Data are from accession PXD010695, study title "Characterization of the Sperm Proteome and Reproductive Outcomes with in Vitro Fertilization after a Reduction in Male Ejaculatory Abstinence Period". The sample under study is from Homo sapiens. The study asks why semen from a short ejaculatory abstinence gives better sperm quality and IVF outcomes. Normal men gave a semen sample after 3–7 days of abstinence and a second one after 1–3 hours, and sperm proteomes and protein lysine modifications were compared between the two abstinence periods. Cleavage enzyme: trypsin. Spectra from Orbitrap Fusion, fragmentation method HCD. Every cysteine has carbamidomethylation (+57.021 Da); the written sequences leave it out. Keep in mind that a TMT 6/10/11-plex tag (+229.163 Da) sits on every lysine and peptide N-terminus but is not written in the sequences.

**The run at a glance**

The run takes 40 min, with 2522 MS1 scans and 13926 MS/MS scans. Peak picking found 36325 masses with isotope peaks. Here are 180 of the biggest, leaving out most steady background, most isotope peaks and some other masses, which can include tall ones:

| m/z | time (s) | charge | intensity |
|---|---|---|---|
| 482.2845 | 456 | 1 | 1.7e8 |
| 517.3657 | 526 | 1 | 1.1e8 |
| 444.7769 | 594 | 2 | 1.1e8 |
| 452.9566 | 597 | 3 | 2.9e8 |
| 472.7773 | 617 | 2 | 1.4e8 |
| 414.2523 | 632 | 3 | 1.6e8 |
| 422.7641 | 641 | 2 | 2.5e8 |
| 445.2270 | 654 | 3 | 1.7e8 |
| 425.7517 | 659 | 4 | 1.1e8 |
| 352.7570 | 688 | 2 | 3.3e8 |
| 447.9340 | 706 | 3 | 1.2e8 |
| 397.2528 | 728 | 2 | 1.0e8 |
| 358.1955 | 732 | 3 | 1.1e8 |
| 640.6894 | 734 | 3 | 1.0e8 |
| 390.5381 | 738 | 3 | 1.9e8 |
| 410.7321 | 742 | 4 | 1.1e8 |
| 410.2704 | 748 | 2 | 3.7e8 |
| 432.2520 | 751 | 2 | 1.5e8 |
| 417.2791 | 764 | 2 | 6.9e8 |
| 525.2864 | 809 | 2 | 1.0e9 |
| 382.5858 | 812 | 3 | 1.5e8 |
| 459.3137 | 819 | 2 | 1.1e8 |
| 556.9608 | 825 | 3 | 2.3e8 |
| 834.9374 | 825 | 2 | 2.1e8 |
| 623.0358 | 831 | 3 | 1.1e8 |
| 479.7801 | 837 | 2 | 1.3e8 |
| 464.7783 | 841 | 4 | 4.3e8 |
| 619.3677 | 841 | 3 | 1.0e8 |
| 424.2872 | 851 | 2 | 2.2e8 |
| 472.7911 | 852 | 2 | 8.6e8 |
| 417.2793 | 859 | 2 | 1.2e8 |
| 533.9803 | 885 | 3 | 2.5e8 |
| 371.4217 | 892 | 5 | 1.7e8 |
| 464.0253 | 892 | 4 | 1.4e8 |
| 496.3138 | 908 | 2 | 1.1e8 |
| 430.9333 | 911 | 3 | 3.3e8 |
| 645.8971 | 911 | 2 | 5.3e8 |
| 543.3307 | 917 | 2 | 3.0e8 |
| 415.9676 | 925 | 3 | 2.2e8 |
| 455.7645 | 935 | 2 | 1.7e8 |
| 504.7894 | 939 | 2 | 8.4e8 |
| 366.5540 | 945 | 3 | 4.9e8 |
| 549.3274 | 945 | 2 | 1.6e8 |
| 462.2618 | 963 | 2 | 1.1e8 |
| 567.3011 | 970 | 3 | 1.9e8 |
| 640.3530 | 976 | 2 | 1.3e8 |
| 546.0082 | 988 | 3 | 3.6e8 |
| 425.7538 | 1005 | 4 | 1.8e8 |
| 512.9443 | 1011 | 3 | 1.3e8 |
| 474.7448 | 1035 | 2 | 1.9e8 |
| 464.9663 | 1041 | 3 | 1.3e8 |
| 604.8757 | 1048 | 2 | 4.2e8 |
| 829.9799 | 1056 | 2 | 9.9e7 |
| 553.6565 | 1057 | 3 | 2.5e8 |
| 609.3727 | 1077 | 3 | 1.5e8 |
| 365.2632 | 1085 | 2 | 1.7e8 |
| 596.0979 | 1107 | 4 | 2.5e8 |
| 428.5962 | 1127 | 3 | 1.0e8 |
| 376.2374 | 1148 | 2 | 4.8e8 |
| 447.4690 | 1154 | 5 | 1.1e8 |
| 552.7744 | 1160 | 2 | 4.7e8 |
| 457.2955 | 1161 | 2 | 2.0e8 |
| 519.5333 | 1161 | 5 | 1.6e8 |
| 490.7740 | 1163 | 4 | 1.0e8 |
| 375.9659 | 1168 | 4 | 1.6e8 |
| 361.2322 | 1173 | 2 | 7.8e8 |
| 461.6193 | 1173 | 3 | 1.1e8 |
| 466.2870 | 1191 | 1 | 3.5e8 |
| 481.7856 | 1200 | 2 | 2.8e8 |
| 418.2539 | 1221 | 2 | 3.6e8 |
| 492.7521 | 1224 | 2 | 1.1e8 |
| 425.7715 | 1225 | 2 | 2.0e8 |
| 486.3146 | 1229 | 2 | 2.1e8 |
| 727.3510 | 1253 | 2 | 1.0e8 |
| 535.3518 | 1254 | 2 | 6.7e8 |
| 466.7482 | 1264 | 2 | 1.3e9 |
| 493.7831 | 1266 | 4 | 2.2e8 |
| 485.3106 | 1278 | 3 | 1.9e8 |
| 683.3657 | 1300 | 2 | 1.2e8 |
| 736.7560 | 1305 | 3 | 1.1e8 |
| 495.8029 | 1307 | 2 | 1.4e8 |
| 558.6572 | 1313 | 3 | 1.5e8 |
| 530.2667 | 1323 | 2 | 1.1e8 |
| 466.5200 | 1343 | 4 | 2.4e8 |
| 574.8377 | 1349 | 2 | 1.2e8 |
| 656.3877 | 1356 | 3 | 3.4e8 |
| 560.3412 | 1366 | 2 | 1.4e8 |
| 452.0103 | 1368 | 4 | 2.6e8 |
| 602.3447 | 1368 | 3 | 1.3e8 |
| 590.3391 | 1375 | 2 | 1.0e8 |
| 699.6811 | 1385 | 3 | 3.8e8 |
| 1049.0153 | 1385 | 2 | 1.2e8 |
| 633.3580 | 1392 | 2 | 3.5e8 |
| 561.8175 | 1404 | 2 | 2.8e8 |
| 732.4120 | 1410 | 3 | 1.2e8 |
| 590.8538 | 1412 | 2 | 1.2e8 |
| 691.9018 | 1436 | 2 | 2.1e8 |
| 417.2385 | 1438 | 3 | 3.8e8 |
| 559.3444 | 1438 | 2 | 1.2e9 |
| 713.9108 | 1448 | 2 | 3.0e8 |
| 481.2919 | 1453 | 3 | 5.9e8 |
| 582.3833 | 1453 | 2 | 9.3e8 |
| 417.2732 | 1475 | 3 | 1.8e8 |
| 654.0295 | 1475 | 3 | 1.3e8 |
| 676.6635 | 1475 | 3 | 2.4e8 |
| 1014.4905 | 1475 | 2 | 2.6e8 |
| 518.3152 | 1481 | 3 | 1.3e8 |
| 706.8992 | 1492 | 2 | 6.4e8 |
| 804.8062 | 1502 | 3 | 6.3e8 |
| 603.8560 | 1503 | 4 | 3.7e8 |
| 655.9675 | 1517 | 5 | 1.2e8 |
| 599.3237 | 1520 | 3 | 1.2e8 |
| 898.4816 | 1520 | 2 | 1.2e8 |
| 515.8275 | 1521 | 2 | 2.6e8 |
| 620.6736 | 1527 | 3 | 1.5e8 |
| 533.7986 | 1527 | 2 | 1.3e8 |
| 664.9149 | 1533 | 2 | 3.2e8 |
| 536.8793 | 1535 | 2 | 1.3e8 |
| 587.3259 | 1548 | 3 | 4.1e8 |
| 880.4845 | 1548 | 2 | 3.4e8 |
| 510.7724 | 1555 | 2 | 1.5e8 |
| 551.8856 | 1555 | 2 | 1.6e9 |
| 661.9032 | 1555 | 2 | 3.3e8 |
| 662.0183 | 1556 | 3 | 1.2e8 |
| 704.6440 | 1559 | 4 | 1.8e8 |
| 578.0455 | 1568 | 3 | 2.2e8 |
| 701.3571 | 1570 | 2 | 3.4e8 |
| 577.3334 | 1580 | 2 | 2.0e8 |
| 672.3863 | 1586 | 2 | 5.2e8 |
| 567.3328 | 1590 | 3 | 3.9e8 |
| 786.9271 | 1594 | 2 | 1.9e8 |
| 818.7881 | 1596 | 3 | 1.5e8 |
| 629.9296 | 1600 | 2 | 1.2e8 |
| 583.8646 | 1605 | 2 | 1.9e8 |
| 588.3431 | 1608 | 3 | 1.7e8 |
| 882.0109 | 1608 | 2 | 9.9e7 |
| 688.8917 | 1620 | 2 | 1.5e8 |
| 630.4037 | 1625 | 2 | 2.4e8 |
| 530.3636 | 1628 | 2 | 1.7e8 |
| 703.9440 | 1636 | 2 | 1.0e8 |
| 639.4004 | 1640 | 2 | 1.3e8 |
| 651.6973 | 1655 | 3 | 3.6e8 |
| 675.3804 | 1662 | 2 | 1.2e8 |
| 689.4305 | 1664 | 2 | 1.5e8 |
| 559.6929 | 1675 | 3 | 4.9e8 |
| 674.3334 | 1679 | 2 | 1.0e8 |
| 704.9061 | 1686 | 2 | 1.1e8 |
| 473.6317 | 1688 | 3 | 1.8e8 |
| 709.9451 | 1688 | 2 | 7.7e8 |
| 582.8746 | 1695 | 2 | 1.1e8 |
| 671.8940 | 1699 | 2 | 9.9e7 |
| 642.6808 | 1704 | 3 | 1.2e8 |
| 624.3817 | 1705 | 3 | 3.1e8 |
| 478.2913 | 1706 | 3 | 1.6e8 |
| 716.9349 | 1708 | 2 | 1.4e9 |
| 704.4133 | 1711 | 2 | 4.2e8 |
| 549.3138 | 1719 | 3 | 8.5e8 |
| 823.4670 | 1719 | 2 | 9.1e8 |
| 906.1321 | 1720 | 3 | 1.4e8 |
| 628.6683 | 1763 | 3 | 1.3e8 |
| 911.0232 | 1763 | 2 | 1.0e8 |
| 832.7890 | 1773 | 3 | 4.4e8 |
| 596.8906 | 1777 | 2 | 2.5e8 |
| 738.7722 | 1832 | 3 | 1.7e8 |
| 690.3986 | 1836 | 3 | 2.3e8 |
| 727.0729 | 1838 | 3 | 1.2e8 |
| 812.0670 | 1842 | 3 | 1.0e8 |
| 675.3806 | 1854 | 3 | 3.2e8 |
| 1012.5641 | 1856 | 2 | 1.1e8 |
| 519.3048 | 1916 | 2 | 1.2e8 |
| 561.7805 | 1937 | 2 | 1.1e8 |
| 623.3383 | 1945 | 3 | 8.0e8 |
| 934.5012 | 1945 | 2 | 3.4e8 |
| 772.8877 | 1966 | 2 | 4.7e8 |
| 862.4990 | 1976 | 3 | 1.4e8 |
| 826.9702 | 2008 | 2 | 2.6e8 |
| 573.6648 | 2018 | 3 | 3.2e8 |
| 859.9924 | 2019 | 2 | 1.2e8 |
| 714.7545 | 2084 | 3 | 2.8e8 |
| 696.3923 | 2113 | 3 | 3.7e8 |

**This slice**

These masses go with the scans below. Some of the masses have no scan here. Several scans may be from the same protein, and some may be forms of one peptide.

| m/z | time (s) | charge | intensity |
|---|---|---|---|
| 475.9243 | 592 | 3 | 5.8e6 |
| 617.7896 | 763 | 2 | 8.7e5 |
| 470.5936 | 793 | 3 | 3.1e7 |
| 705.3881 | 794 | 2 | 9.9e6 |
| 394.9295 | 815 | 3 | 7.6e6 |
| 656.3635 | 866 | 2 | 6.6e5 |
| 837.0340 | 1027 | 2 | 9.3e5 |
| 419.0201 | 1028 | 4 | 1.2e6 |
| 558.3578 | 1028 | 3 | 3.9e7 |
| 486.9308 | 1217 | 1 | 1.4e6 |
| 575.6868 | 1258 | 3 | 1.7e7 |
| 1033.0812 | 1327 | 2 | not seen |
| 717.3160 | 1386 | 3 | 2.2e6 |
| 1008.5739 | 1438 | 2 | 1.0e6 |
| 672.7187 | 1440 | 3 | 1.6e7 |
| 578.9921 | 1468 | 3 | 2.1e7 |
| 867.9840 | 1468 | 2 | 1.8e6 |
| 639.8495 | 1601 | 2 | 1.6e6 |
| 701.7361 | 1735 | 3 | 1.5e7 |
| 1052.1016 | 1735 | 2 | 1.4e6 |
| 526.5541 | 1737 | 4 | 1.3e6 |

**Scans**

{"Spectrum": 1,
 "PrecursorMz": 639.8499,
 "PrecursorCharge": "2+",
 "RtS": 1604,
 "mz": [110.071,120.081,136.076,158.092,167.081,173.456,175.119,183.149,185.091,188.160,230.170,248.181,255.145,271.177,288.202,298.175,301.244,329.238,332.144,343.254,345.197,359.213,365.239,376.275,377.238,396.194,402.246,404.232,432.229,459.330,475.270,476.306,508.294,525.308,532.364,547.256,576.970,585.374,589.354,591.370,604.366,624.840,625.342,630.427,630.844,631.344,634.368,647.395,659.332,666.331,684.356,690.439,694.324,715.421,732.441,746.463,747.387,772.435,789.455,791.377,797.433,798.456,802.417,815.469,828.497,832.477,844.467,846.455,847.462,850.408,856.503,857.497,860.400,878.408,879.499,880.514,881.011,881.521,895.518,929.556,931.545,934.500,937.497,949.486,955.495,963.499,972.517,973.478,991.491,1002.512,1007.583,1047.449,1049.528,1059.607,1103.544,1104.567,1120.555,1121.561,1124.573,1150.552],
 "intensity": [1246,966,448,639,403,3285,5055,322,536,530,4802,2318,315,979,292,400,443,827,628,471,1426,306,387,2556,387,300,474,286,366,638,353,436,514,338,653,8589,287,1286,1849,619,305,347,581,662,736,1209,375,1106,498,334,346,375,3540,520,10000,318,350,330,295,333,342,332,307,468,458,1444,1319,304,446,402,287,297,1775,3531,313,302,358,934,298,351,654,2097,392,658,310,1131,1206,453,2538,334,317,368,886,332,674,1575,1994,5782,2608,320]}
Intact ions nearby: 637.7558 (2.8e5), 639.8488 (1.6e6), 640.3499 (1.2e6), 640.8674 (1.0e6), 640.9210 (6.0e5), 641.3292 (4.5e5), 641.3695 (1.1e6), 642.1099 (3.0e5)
Annotation: 175.119: y(1), 288.202: y(2), 585.374: y(5), 732.441: y(6), 847.462: y(7), 934.500: y(8), 345.197: b(1), 432.229: b(2), 547.256: b(3), 694.324: b(4), 791.377: b(5), 878.408: b(6), 991.491: b(7), 158.092: y(1)-NH3, 271.177: y(2)-NH3, 860.400: b(6)-H2O, 973.478: b(7)-H2O, 404.232: a(2), 666.331: a(4), 850.408: a(6), 963.499: a(7), 630.844: precursor-H2O²⁺, 167.081: internal-PS-H2O, 185.091: internal-PS, 298.175: internal-PSI, 120.081: immonium F, 230.170: cleaved tag
Sequences that fit:
1. DSDFPSILR - high
Protein: Transient receptor potential cation channel subfamily M member 4 (TRPM4, Q8TD43)

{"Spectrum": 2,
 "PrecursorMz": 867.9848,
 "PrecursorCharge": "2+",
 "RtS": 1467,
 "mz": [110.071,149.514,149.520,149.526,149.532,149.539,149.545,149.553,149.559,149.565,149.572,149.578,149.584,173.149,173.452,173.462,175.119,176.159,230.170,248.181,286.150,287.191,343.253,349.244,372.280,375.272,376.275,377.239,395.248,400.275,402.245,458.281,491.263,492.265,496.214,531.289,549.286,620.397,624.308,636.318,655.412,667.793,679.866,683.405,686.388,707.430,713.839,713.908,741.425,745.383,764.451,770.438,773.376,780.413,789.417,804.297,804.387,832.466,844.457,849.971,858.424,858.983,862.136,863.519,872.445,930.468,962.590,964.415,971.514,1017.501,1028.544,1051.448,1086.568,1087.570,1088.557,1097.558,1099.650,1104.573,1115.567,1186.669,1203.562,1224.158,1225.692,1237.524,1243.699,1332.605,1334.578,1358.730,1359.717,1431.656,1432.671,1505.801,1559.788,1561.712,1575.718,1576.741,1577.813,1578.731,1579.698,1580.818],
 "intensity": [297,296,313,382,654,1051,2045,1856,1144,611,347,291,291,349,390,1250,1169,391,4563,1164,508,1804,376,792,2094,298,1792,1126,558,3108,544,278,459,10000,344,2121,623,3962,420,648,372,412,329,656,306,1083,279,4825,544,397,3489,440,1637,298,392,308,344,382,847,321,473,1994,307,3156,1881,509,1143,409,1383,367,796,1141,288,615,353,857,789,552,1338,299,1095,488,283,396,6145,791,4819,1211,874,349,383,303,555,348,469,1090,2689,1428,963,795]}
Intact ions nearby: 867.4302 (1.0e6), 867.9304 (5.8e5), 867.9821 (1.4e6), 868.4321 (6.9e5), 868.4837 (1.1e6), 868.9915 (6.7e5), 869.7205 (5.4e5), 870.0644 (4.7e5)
Annotation: 376.275: y(1), 620.397: y(3), 707.430: y(4), 764.451: y(5), 863.519: y(6), 962.590: y(7), 1099.650: y(8), 1186.669: y(9), 1243.699: y(10), 1358.730: y(11), 679.866: y(11)²⁺, 377.239: b(1), 492.265: b(2), 549.286: b(3), 636.318: b(4), 773.376: b(5), 872.445: b(6), 971.514: b(7), 1028.544: b(8), 1115.567: b(9), 1225.692: y(10)-H2O, 1097.558: b(9)-H2O, 349.244: a(1), 745.383: a(5), 1087.570: a(9), 858.983: precursor-H2O²⁺, 110.071: immonium H, 230.170: cleaved tag
Sequences that fit:
1. FN(deam)GSHVVGSPFK - high
Protein: Filamin-B (FLNB, O75369)

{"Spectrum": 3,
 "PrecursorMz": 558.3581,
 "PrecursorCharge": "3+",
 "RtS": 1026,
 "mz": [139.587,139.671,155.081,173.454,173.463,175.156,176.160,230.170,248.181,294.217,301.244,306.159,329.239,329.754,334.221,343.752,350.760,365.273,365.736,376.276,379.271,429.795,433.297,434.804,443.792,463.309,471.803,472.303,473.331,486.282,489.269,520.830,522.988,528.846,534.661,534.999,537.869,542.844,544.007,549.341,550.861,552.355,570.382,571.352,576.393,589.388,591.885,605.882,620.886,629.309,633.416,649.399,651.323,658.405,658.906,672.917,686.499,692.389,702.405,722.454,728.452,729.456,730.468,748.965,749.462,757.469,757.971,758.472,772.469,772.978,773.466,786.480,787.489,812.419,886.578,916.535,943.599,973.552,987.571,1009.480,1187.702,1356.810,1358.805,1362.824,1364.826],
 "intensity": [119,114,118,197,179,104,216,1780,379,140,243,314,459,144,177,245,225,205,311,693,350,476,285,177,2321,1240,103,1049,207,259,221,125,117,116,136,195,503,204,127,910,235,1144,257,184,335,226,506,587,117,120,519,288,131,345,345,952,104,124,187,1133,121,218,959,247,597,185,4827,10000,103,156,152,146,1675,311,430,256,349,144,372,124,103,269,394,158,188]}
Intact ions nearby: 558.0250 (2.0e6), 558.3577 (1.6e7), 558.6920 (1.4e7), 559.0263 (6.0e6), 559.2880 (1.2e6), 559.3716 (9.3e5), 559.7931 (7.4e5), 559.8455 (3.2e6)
Annotation: 376.276: y(1), 463.309: y(2), 576.393: y(3), 633.416: y(4), 730.468: y(5), 365.736: y(5)²⁺, 787.489: y(6), 916.535: y(7), 987.571: y(8), 672.917: y(9)²⁺, 329.239: b(1), 686.499: b(2), 343.752: b(2)²⁺, 379.271: b(3)²⁺, 886.578: b(4), 443.792: b(4)²⁺, 943.599: b(5), 472.303: b(5)²⁺, 520.830: b(6)²⁺, 549.341: b(7)²⁺, 605.882: b(8)²⁺, 649.399: b(9)²⁺, 301.244: a(1), 552.355: precursor-H2O³⁺, 230.170: cleaved tag
Sequences that fit:
1. VKAEGPGLSK - high
Protein: Filamin-B (FLNB, O75369)

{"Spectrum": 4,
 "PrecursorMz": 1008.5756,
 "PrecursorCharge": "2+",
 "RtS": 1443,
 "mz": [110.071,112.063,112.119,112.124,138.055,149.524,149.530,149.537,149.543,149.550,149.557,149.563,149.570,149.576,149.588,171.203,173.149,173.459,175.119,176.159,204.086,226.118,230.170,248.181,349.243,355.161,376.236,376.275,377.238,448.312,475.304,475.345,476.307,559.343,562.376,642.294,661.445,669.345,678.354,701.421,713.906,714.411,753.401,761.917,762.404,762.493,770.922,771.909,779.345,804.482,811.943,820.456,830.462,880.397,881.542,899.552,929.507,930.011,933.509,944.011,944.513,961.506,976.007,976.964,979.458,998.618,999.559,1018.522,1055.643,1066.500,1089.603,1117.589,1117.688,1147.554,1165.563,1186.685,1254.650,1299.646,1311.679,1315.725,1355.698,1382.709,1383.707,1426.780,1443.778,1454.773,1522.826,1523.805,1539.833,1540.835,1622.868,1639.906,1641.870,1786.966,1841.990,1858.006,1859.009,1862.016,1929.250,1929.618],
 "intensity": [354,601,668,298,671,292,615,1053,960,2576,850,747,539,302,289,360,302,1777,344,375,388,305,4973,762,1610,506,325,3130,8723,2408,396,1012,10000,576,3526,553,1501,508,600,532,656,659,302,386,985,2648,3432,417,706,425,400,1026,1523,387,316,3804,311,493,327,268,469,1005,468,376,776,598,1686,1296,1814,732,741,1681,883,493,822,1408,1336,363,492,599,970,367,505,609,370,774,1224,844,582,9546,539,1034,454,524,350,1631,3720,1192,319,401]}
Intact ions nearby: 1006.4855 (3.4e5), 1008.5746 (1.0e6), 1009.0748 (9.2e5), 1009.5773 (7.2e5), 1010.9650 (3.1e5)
Annotation: 376.275: y(1), 475.345: y(2), 562.376: y(3), 661.445: y(4), 762.493: y(5), 899.552: y(6), 998.618: y(7), 1055.643: y(8), 1186.685: y(9), 1315.725: y(10), 1443.778: y(11), 1540.835: y(12), 770.922: y(12)²⁺, 1639.906: y(13), 820.456: y(13)²⁺, 377.238: b(1), 476.307: b(2), 701.421: b(4), 830.462: b(5), 961.506: b(6), 1018.522: b(7), 1117.589: b(8), 1254.650: b(9), 1355.698: b(10), 678.354: b(10)²⁺, 1454.773: b(11), 881.542: y(6)-H2O, 1522.826: y(12)-H2O, 761.917: y(12)-H2O²⁺, 669.345: b(10)-H2O²⁺, 762.404: b(12)-H2O²⁺, 1622.868: b(13)-H2O, 349.243: a(1), 448.312: a(2), 933.509: a(6), 1089.603: a(8), 1426.780: a(11), 999.559: precursor-H2O²⁺, 226.118: internal-PQ, 355.161: internal-PQE, 642.294: internal-PQEMGV, 110.071: immonium H, 230.170: cleaved tag
Sequences that fit:
1. FVPQEMGVHTVSVK - high
Protein: Filamin-B (FLNB, O75369)

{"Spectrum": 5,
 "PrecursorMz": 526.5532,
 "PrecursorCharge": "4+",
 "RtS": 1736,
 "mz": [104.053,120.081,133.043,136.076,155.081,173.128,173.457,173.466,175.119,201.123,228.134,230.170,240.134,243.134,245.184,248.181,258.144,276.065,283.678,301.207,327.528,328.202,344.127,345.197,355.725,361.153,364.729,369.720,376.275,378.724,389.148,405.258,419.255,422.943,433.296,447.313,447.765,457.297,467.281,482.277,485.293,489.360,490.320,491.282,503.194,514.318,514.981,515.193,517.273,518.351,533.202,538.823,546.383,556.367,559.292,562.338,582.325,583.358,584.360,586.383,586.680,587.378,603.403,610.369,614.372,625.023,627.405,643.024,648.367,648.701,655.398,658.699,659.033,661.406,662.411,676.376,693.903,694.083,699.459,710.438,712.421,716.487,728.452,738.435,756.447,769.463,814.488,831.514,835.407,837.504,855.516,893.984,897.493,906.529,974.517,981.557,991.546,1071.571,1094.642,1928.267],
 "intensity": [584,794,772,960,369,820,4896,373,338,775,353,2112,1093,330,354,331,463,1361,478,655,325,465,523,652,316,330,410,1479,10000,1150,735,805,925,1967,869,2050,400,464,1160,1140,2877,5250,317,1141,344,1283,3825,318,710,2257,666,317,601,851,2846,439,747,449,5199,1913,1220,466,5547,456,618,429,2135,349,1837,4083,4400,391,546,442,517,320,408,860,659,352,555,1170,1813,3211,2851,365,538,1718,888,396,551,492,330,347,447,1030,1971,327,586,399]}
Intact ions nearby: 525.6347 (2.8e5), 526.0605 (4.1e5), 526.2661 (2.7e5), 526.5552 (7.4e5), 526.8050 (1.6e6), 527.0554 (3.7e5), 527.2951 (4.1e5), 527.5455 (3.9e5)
Annotation: 376.275: y(1), 489.360: y(2), 245.184: y(2)²⁺, 603.403: y(3), 716.487: y(4), 831.514: y(5), 991.546: y(6), 301.207: b(1), 485.293: b(3), 584.360: b(4), 655.398: b(5), 756.447: b(6), 855.516: b(7), 586.383: y(3)-NH3, 699.459: y(4)-NH3, 814.488: y(5)-NH3, 974.517: y(6)-NH3, 467.281: b(3)-H2O, 738.435: b(6)-H2O, 837.504: b(7)-H2O, 981.557: b(9)-H2O, 1094.642: b(10)-H2O, 457.297: a(3), 556.367: a(4), 627.405: a(5), 728.452: a(6), 173.128: internal-TV-CO, 201.123: internal-TV, 228.134: internal-LN, 240.134: internal-SVA-H2O, 258.144: internal-SVA, 276.065: internal-CD, 361.153: internal-SIC, 389.148: internal-ICD, 503.194: internal-CDLN, 133.043: immonium C(cam), 230.170: cleaved tag
Sequences that fit:
1. APSVATVGSICDLNLK - high
Protein: Filamin-B (FLNB, O75369)

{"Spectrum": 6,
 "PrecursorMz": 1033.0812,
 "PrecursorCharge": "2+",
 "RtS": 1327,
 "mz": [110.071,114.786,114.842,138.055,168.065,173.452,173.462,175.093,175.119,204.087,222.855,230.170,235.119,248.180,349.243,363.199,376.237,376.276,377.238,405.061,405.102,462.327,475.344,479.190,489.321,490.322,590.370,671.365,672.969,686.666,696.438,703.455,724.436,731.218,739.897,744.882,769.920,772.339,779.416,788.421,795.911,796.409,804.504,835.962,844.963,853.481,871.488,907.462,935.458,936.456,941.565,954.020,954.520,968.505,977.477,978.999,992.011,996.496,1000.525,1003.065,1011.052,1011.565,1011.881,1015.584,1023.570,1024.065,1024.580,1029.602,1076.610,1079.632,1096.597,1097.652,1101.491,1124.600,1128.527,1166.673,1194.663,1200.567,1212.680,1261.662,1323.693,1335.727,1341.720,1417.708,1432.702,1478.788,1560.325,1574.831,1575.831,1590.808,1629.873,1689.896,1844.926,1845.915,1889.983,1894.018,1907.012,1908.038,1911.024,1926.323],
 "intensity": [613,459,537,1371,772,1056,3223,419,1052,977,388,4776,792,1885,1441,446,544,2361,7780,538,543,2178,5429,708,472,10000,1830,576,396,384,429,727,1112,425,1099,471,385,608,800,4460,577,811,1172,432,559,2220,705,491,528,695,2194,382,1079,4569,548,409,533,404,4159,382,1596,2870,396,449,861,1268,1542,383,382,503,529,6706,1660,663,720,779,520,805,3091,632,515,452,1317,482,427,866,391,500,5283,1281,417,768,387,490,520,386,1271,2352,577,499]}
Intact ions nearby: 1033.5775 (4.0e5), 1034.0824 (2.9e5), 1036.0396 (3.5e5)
Annotation: 376.276: y(1), 475.344: y(2), 590.370: y(3), 703.455: y(4), 804.504: y(5), 941.565: y(6), 1097.652: y(8), 1212.680: y(9), 1341.720: y(10), 671.365: y(10)²⁺, 1478.788: y(11), 739.897: y(11)²⁺, 1575.831: y(12), 788.421: y(12)²⁺, 844.963: y(13)²⁺, 377.238: b(1), 490.322: b(2), 724.436: b(4), 853.481: b(5), 968.505: b(6), 1124.600: b(8), 1261.662: b(9), 1590.808: b(12), 795.911: b(12)²⁺, 1689.896: b(13), 1079.632: y(8)-H2O, 1194.663: y(9)-H2O, 779.416: y(12)-H2O²⁺, 835.962: y(13)-H2O²⁺, 349.243: a(1), 462.327: a(2), 696.438: a(4), 1096.597: a(8), 1024.065: precursor-H2O²⁺, 235.119: internal-PH, 479.190: internal-PHEN(deam), 110.071: immonium H, 230.170: cleaved tag, 796.409: b(12)²⁺+i
Sequences that fit:
1. FIPHEN(deam)GVHTIDVK - high
Protein: Filamin-B (FLNB, O75369)

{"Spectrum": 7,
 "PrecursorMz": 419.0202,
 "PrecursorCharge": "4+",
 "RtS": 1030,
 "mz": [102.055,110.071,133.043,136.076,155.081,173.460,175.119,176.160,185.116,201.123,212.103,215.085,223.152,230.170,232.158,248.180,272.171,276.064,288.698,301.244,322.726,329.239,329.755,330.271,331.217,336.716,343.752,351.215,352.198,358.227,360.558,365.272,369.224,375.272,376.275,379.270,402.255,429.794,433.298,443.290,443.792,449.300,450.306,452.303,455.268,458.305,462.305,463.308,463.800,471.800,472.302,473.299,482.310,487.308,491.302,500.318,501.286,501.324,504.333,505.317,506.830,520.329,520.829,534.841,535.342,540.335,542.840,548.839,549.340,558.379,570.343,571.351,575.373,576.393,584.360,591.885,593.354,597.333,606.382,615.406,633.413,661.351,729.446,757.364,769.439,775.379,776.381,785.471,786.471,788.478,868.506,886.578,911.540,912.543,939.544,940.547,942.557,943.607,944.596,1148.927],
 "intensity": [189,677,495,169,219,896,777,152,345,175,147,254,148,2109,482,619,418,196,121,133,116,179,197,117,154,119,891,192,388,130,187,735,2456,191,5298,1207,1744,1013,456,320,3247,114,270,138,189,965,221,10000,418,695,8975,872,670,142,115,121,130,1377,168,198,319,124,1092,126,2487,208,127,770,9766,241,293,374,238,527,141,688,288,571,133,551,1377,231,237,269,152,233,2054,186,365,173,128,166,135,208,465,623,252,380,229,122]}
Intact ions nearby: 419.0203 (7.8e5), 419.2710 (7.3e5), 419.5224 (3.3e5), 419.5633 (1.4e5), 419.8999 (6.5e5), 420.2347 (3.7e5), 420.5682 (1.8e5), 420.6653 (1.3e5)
Same neutral mass as scan 3, at another charge and at about the same time. Recurring here: that scan's b(4)²⁺, b(5)²⁺, b(6)²⁺, b(7)²⁺, y(1), y(2), y(3) and y(4).
Annotation: 376.275: y(1), 463.308: y(2), 232.158: y(2)²⁺, 576.393: y(3), 288.698: y(3)²⁺, 633.413: y(4), 329.239: b(1), 343.752: b(2)²⁺, 379.270: b(3)²⁺, 886.578: b(4), 443.792: b(4)²⁺, 472.302: b(5)²⁺, 520.829: b(6)²⁺, 549.340: b(7)²⁺, 223.152: y(2)-H2O²⁺, 558.379: y(3)-H2O, 615.406: y(4)-H2O, 540.335: b(7)-H2O²⁺, 301.244: a(1), 155.081: internal-GP, 201.123: internal-LS, 212.103: internal-GPG, 102.055: immonium E, 230.170: cleaved tag
Sequences that fit:
1. VKAEGPGLSK - high
Protein: Filamin-B (FLNB, O75369)
Likely co-fragmented peptide: TAVCDIPPR (3+, m/z 419.90): 175.119: y(1), 272.171: y(2), 369.224: y(3), 402.255: b(2), 482.310: y(4), 501.324: b(3), 597.333: y(5), 661.351: b(4), 757.364: y(6), 776.381: b(5)

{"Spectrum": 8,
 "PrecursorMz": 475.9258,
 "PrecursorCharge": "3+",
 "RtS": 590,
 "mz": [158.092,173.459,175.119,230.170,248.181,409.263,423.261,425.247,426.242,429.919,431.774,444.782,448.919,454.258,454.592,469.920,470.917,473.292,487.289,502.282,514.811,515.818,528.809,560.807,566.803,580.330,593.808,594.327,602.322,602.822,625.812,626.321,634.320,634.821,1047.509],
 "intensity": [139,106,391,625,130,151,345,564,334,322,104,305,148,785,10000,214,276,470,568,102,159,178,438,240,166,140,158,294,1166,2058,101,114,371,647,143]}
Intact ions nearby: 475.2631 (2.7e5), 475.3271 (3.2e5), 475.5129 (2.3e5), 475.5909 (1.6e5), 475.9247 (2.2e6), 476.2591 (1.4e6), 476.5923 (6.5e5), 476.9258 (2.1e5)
Annotation: 175.119: y(1), 423.261: b(3)²⁺, 487.289: b(4)²⁺, 560.807: b(5)²⁺, 626.321: b(6)²⁺, 158.092: y(1)-NH3, 454.592: precursor-CH4SO³⁺, 469.920: precursor-H2O³⁺, 230.170: cleaved tag
Sequences that fit:
1. EKEQM(ox)MR - medium
2. EKEQMM(ox)R - very low
Positional isomers that this scan does not fully resolve.
Protein: Ezrin (EZR, P15311)

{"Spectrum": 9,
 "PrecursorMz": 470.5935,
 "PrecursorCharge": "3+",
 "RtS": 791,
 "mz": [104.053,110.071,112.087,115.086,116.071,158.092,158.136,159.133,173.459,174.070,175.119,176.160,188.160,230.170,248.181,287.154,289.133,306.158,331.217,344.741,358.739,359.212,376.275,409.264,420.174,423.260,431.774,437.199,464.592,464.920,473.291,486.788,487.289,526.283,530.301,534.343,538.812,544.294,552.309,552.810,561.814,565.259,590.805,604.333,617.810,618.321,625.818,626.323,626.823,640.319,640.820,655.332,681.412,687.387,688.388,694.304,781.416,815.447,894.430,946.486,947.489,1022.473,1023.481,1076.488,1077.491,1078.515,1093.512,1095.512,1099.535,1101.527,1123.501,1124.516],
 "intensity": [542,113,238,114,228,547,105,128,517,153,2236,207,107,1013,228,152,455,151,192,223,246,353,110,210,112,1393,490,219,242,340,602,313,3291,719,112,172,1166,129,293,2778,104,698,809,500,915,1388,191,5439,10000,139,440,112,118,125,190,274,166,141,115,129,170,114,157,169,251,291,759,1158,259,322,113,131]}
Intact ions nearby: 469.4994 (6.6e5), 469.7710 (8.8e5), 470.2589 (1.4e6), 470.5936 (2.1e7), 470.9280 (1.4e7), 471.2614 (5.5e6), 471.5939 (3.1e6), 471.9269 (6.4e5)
Annotation: 175.119: y(1), 306.158: y(2), 437.199: y(3), 565.259: y(4), 694.304: y(5), 526.283: y(6)²⁺, 359.212: b(1), 358.739: b(2)²⁺, 423.260: b(3)²⁺, 487.289: b(4)²⁺, 552.810: b(5)²⁺, 158.092: y(1)-NH3, 289.133: y(2)-NH3, 420.174: y(3)-NH3, 544.294: b(5)-NH3²⁺, 331.217: a(1), 464.592: precursor-H2O³⁺, 464.920: precursor-NH3³⁺, 104.053: immonium M, 112.087: immonium R-NH3, 230.170: cleaved tag
Sequences that fit:
1. EKEQMMR - high
Protein: Ezrin (EZR, P15311)

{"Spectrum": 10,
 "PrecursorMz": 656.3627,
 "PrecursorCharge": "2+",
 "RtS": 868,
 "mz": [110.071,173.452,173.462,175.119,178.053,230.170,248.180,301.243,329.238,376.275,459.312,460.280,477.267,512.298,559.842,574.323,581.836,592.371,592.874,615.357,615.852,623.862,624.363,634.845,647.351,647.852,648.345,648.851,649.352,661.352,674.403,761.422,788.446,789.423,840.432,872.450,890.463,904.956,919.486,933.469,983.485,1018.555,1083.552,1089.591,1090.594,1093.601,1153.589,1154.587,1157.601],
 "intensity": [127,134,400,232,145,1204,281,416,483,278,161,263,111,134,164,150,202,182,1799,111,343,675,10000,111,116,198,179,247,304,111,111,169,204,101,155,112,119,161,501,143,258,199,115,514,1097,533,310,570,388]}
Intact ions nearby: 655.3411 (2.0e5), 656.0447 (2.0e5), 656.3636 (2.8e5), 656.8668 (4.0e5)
Annotation: 376.275: y(1), 983.485: y(6), 329.238: b(1), 460.280: b(2), 574.323: b(3), 661.352: b(4), 459.312: y(2)-CH4SO, 674.403: y(4)-CH4SO, 788.446: y(5)-CH4SO, 919.486: y(6)-CH4SO, 872.450: b(6)-CH4SO, 301.243: a(1), 624.363: precursor-CH4SO²⁺, 647.351: precursor-H2O²⁺, 647.852: precursor-NH3²⁺, 230.170: cleaved tag
Sequences that fit:
1. VMNSQM(ox)K - fairly high
Protein: Charged multivesicular body protein 2b (CHMP2B, Q9UQN3)

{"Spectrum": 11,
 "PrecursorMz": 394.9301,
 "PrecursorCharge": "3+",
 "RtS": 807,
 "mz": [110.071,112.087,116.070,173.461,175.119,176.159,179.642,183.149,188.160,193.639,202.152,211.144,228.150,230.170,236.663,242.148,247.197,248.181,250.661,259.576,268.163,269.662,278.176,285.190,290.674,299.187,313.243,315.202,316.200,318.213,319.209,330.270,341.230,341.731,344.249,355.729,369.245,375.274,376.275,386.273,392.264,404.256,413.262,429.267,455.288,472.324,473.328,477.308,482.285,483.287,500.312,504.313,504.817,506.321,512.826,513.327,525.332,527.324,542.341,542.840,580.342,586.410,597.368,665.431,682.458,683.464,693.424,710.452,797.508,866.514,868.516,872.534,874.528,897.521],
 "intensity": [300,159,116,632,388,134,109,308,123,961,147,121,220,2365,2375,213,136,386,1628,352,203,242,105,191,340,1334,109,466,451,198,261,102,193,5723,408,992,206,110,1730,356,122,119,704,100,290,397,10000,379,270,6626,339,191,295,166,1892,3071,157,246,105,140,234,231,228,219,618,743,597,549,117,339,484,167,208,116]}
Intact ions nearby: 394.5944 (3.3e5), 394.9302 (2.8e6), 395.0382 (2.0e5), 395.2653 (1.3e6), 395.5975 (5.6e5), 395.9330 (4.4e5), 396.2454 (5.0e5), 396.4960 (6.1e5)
Annotation: no ion series assigned
Sequences that fit: unidentified

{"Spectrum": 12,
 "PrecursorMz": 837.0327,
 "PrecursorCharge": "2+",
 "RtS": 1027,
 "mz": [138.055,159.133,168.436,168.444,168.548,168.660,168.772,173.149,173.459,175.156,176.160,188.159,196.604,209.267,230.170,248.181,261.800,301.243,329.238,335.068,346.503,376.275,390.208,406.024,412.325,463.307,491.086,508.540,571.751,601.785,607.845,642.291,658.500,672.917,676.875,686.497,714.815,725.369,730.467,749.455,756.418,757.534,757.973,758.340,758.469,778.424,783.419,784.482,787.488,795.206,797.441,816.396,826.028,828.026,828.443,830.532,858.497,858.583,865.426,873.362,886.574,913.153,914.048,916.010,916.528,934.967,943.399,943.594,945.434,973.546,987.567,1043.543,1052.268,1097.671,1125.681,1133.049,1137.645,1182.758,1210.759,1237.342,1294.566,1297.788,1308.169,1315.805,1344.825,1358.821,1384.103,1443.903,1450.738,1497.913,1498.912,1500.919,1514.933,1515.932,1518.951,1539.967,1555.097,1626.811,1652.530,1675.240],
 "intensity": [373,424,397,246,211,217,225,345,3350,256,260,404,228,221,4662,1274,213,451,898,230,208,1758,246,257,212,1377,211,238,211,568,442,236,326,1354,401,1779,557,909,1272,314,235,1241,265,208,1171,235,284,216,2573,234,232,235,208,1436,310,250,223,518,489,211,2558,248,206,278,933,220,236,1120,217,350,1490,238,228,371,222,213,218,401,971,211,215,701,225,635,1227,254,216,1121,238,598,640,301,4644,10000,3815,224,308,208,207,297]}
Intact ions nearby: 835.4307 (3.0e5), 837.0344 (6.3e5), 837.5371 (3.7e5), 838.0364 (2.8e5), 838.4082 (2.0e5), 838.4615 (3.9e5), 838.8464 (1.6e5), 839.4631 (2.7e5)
Same neutral mass as scan 7, in a different charge state and at about the same time. Recurring here: that scan's b(1), b(4), y(1) and y(2).
Annotation: 376.275: y(1), 463.307: y(2), 730.467: y(5), 787.488: y(6), 916.528: y(7), 987.567: y(8), 1344.825: y(9), 672.917: y(9)²⁺, 329.238: b(1), 686.497: b(2), 757.534: b(3), 886.574: b(4), 943.594: b(5), 1097.671: b(7), 1210.759: b(8), 1297.788: b(9), 301.243: a(1), 658.500: a(2), 858.583: a(4), 1182.758: a(8), 828.026: precursor-H2O²⁺, 230.170: cleaved tag
Sequences that fit:
1. VKAEGPGLSK - high
Protein: Filamin-B (FLNB, O75369)

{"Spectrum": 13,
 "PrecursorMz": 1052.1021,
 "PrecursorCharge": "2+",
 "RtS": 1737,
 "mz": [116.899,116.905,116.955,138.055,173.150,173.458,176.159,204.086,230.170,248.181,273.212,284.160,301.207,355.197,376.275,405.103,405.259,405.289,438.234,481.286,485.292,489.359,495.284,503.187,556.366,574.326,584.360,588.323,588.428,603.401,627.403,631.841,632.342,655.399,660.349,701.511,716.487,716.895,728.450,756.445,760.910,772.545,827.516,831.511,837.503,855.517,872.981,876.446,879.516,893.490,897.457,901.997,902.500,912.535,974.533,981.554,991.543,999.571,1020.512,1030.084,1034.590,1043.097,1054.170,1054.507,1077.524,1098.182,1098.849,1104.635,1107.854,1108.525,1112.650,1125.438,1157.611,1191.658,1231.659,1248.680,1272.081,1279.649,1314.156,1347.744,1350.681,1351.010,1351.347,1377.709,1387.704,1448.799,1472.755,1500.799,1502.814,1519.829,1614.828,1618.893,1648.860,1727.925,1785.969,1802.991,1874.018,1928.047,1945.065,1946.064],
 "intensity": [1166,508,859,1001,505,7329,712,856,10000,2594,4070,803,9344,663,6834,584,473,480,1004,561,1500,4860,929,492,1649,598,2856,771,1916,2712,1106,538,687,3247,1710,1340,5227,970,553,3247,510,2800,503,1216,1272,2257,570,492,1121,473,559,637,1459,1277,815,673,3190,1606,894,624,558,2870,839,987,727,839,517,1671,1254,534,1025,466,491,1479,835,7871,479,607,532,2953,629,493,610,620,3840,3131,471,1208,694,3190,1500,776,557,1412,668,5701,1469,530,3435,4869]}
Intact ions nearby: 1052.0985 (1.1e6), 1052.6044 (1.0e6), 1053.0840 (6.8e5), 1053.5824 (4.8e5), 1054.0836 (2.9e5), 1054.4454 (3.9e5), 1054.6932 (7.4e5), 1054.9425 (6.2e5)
The same neutral mass as scan 5, at another charge and at about the same time. Shared peaks include scan 5's b(6), b(7), y(1), y(2), y(3), y(4), y(5) and y(6).
Annotation: 376.275: y(1), 489.359: y(2), 603.401: y(3), 716.487: y(4), 831.511: y(5), 991.543: y(6), 1104.635: y(7), 1191.658: y(8), 1248.680: y(9), 1347.744: y(10), 1448.799: y(11), 1519.829: y(12), 1618.893: y(13), 1802.991: y(15), 901.997: y(15)²⁺, 301.207: b(1), 485.292: b(3), 584.360: b(4), 655.399: b(5), 756.445: b(6), 855.517: b(7), 912.535: b(8), 999.571: b(9), 1112.650: b(10), 1387.704: b(12), 1500.799: b(13), 1614.828: b(14), 1727.925: b(15), 1231.659: y(9)-NH3, 1502.814: y(12)-NH3, 1785.969: y(15)-NH3, 893.490: y(15)-NH3²⁺, 837.503: b(7)-H2O, 981.554: b(9)-H2O, 273.212: a(1), 556.366: a(4), 827.516: a(7), 1043.097: precursor-H2O²⁺, 284.160: internal-PSV, 355.197: internal-PSVA, 230.170: cleaved tag
Sequences that fit:
1. APSVATVGSICDLNLK - high
Protein: Filamin-B (FLNB, O75369)
Likely co-fragmented peptide: NLGLTPMDQGSLMAAK (2+, m/z 1053.09): 627.403: b(4), 728.450: b(5), 1034.590: y(8), 1377.709: y(11), 1648.860: y(14)

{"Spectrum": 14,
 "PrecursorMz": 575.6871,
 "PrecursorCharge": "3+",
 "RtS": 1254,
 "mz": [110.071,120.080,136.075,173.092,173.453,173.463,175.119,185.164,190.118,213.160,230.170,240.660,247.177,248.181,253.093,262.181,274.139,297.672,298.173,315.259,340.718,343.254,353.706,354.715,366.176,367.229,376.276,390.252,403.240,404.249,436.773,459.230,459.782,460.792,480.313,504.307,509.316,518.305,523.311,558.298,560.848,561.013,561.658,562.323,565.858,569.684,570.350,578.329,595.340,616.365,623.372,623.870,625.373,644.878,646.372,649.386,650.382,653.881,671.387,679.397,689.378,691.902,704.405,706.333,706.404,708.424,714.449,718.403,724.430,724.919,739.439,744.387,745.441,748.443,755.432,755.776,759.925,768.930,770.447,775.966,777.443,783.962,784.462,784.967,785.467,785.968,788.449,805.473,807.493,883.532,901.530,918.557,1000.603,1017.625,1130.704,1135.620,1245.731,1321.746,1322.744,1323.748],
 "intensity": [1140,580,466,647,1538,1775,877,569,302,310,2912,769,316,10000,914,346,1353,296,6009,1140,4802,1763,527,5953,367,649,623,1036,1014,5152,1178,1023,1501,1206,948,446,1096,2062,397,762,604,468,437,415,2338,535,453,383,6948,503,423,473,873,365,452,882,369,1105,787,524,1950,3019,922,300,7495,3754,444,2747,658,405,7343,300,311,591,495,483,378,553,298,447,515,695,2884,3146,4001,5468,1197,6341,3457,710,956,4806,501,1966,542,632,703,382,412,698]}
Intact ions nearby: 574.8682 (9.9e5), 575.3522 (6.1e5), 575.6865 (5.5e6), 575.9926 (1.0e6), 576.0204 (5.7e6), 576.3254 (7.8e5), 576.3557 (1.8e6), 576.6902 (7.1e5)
Annotation: no ion series assigned
Sequences that fit: none found

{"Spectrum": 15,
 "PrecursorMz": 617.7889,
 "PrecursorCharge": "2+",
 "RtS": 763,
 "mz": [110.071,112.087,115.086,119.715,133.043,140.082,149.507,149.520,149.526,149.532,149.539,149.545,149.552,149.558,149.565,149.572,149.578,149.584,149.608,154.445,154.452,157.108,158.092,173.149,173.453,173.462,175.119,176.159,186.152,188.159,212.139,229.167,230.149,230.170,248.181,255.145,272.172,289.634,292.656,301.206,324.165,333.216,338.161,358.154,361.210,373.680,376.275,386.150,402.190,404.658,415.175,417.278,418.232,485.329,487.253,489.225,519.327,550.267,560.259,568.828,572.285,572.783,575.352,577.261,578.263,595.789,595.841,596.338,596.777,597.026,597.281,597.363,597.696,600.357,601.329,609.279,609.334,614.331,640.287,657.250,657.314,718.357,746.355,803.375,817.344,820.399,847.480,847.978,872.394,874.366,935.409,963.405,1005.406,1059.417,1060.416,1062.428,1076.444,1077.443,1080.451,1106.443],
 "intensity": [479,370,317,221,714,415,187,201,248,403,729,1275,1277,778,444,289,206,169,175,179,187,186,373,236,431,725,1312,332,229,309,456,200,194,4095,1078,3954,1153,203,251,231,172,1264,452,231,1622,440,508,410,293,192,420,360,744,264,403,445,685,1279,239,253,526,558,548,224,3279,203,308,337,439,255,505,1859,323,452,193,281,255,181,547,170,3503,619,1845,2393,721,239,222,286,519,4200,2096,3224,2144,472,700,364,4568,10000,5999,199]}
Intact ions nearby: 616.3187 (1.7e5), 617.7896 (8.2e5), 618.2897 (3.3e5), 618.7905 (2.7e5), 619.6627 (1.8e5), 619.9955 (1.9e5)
Annotation: 175.119: y(1), 272.172: y(2), 489.225: y(4), 560.259: y(5), 657.314: y(6), 817.344: y(7), 874.366: y(8), 361.210: b(1), 418.232: b(2), 578.263: b(3), 746.355: b(5), 803.375: b(6), 963.405: b(7), 157.108: y(1)-H2O, 158.092: y(1)-NH3, 255.145: y(2)-NH3, 415.175: y(3)-NH3, 640.287: y(6)-NH3, 333.216: a(1), 550.267: a(3), 718.357: a(5), 935.409: a(7), 609.279: precursor-NH3²⁺, 386.150: internal-GCPA, 112.087: immonium R-NH3, 133.043: immonium C(cam), 230.170: cleaved tag
Sequences that fit:
1. MGCPAGCPR - high
Protein: Tyrosine-protein kinase SYK (SYK, P43405)

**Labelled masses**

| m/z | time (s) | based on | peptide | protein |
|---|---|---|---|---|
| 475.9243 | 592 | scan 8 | EKEQM(ox)MR (site uncertain) | EZR |
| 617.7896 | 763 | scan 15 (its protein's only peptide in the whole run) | MGCPAGCPR | SYK (rests on one peptide) |
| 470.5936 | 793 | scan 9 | EKEQMMR | EZR |
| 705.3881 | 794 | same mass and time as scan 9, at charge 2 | EKEQMMR | EZR |
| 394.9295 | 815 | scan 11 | unknown | - |
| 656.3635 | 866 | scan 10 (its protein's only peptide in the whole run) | VMNSQM(ox)K | CHMP2B (rests on one peptide) |
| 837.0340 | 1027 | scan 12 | VKAEGPGLSK | FLNB |
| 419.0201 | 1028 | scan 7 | VKAEGPGLSK | FLNB |
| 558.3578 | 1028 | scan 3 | VKAEGPGLSK | FLNB |
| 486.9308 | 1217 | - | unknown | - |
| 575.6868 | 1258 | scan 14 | unknown | - |
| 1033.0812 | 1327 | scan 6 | FIPHEN(deam)GVHTIDVK | FLNB |
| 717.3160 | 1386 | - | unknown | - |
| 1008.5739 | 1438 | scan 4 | FVPQEMGVHTVSVK | FLNB |
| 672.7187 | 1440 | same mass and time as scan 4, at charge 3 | FVPQEMGVHTVSVK | FLNB |
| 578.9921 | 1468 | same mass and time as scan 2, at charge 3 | FN(deam)GSHVVGSPFK | FLNB |
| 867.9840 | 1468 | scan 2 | FN(deam)GSHVVGSPFK | FLNB |
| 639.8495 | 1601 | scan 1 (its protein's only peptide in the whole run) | DSDFPSILR | TRPM4 (rests on one peptide) |
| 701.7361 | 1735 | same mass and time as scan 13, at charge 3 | APSVATVGSICDLNLK | FLNB |
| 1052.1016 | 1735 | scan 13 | APSVATVGSICDLNLK | FLNB |
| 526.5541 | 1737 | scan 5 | APSVATVGSICDLNLK | FLNB |

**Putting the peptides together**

- Scans 2, 3, 4, 5, 6, 7, 12 and 13: 5 peptides of Filamin-B (FLNB, O75369). These scans cover residues 848-857, 2105-2120, 2157-2170 and 2347-2372 of its 2602 residues.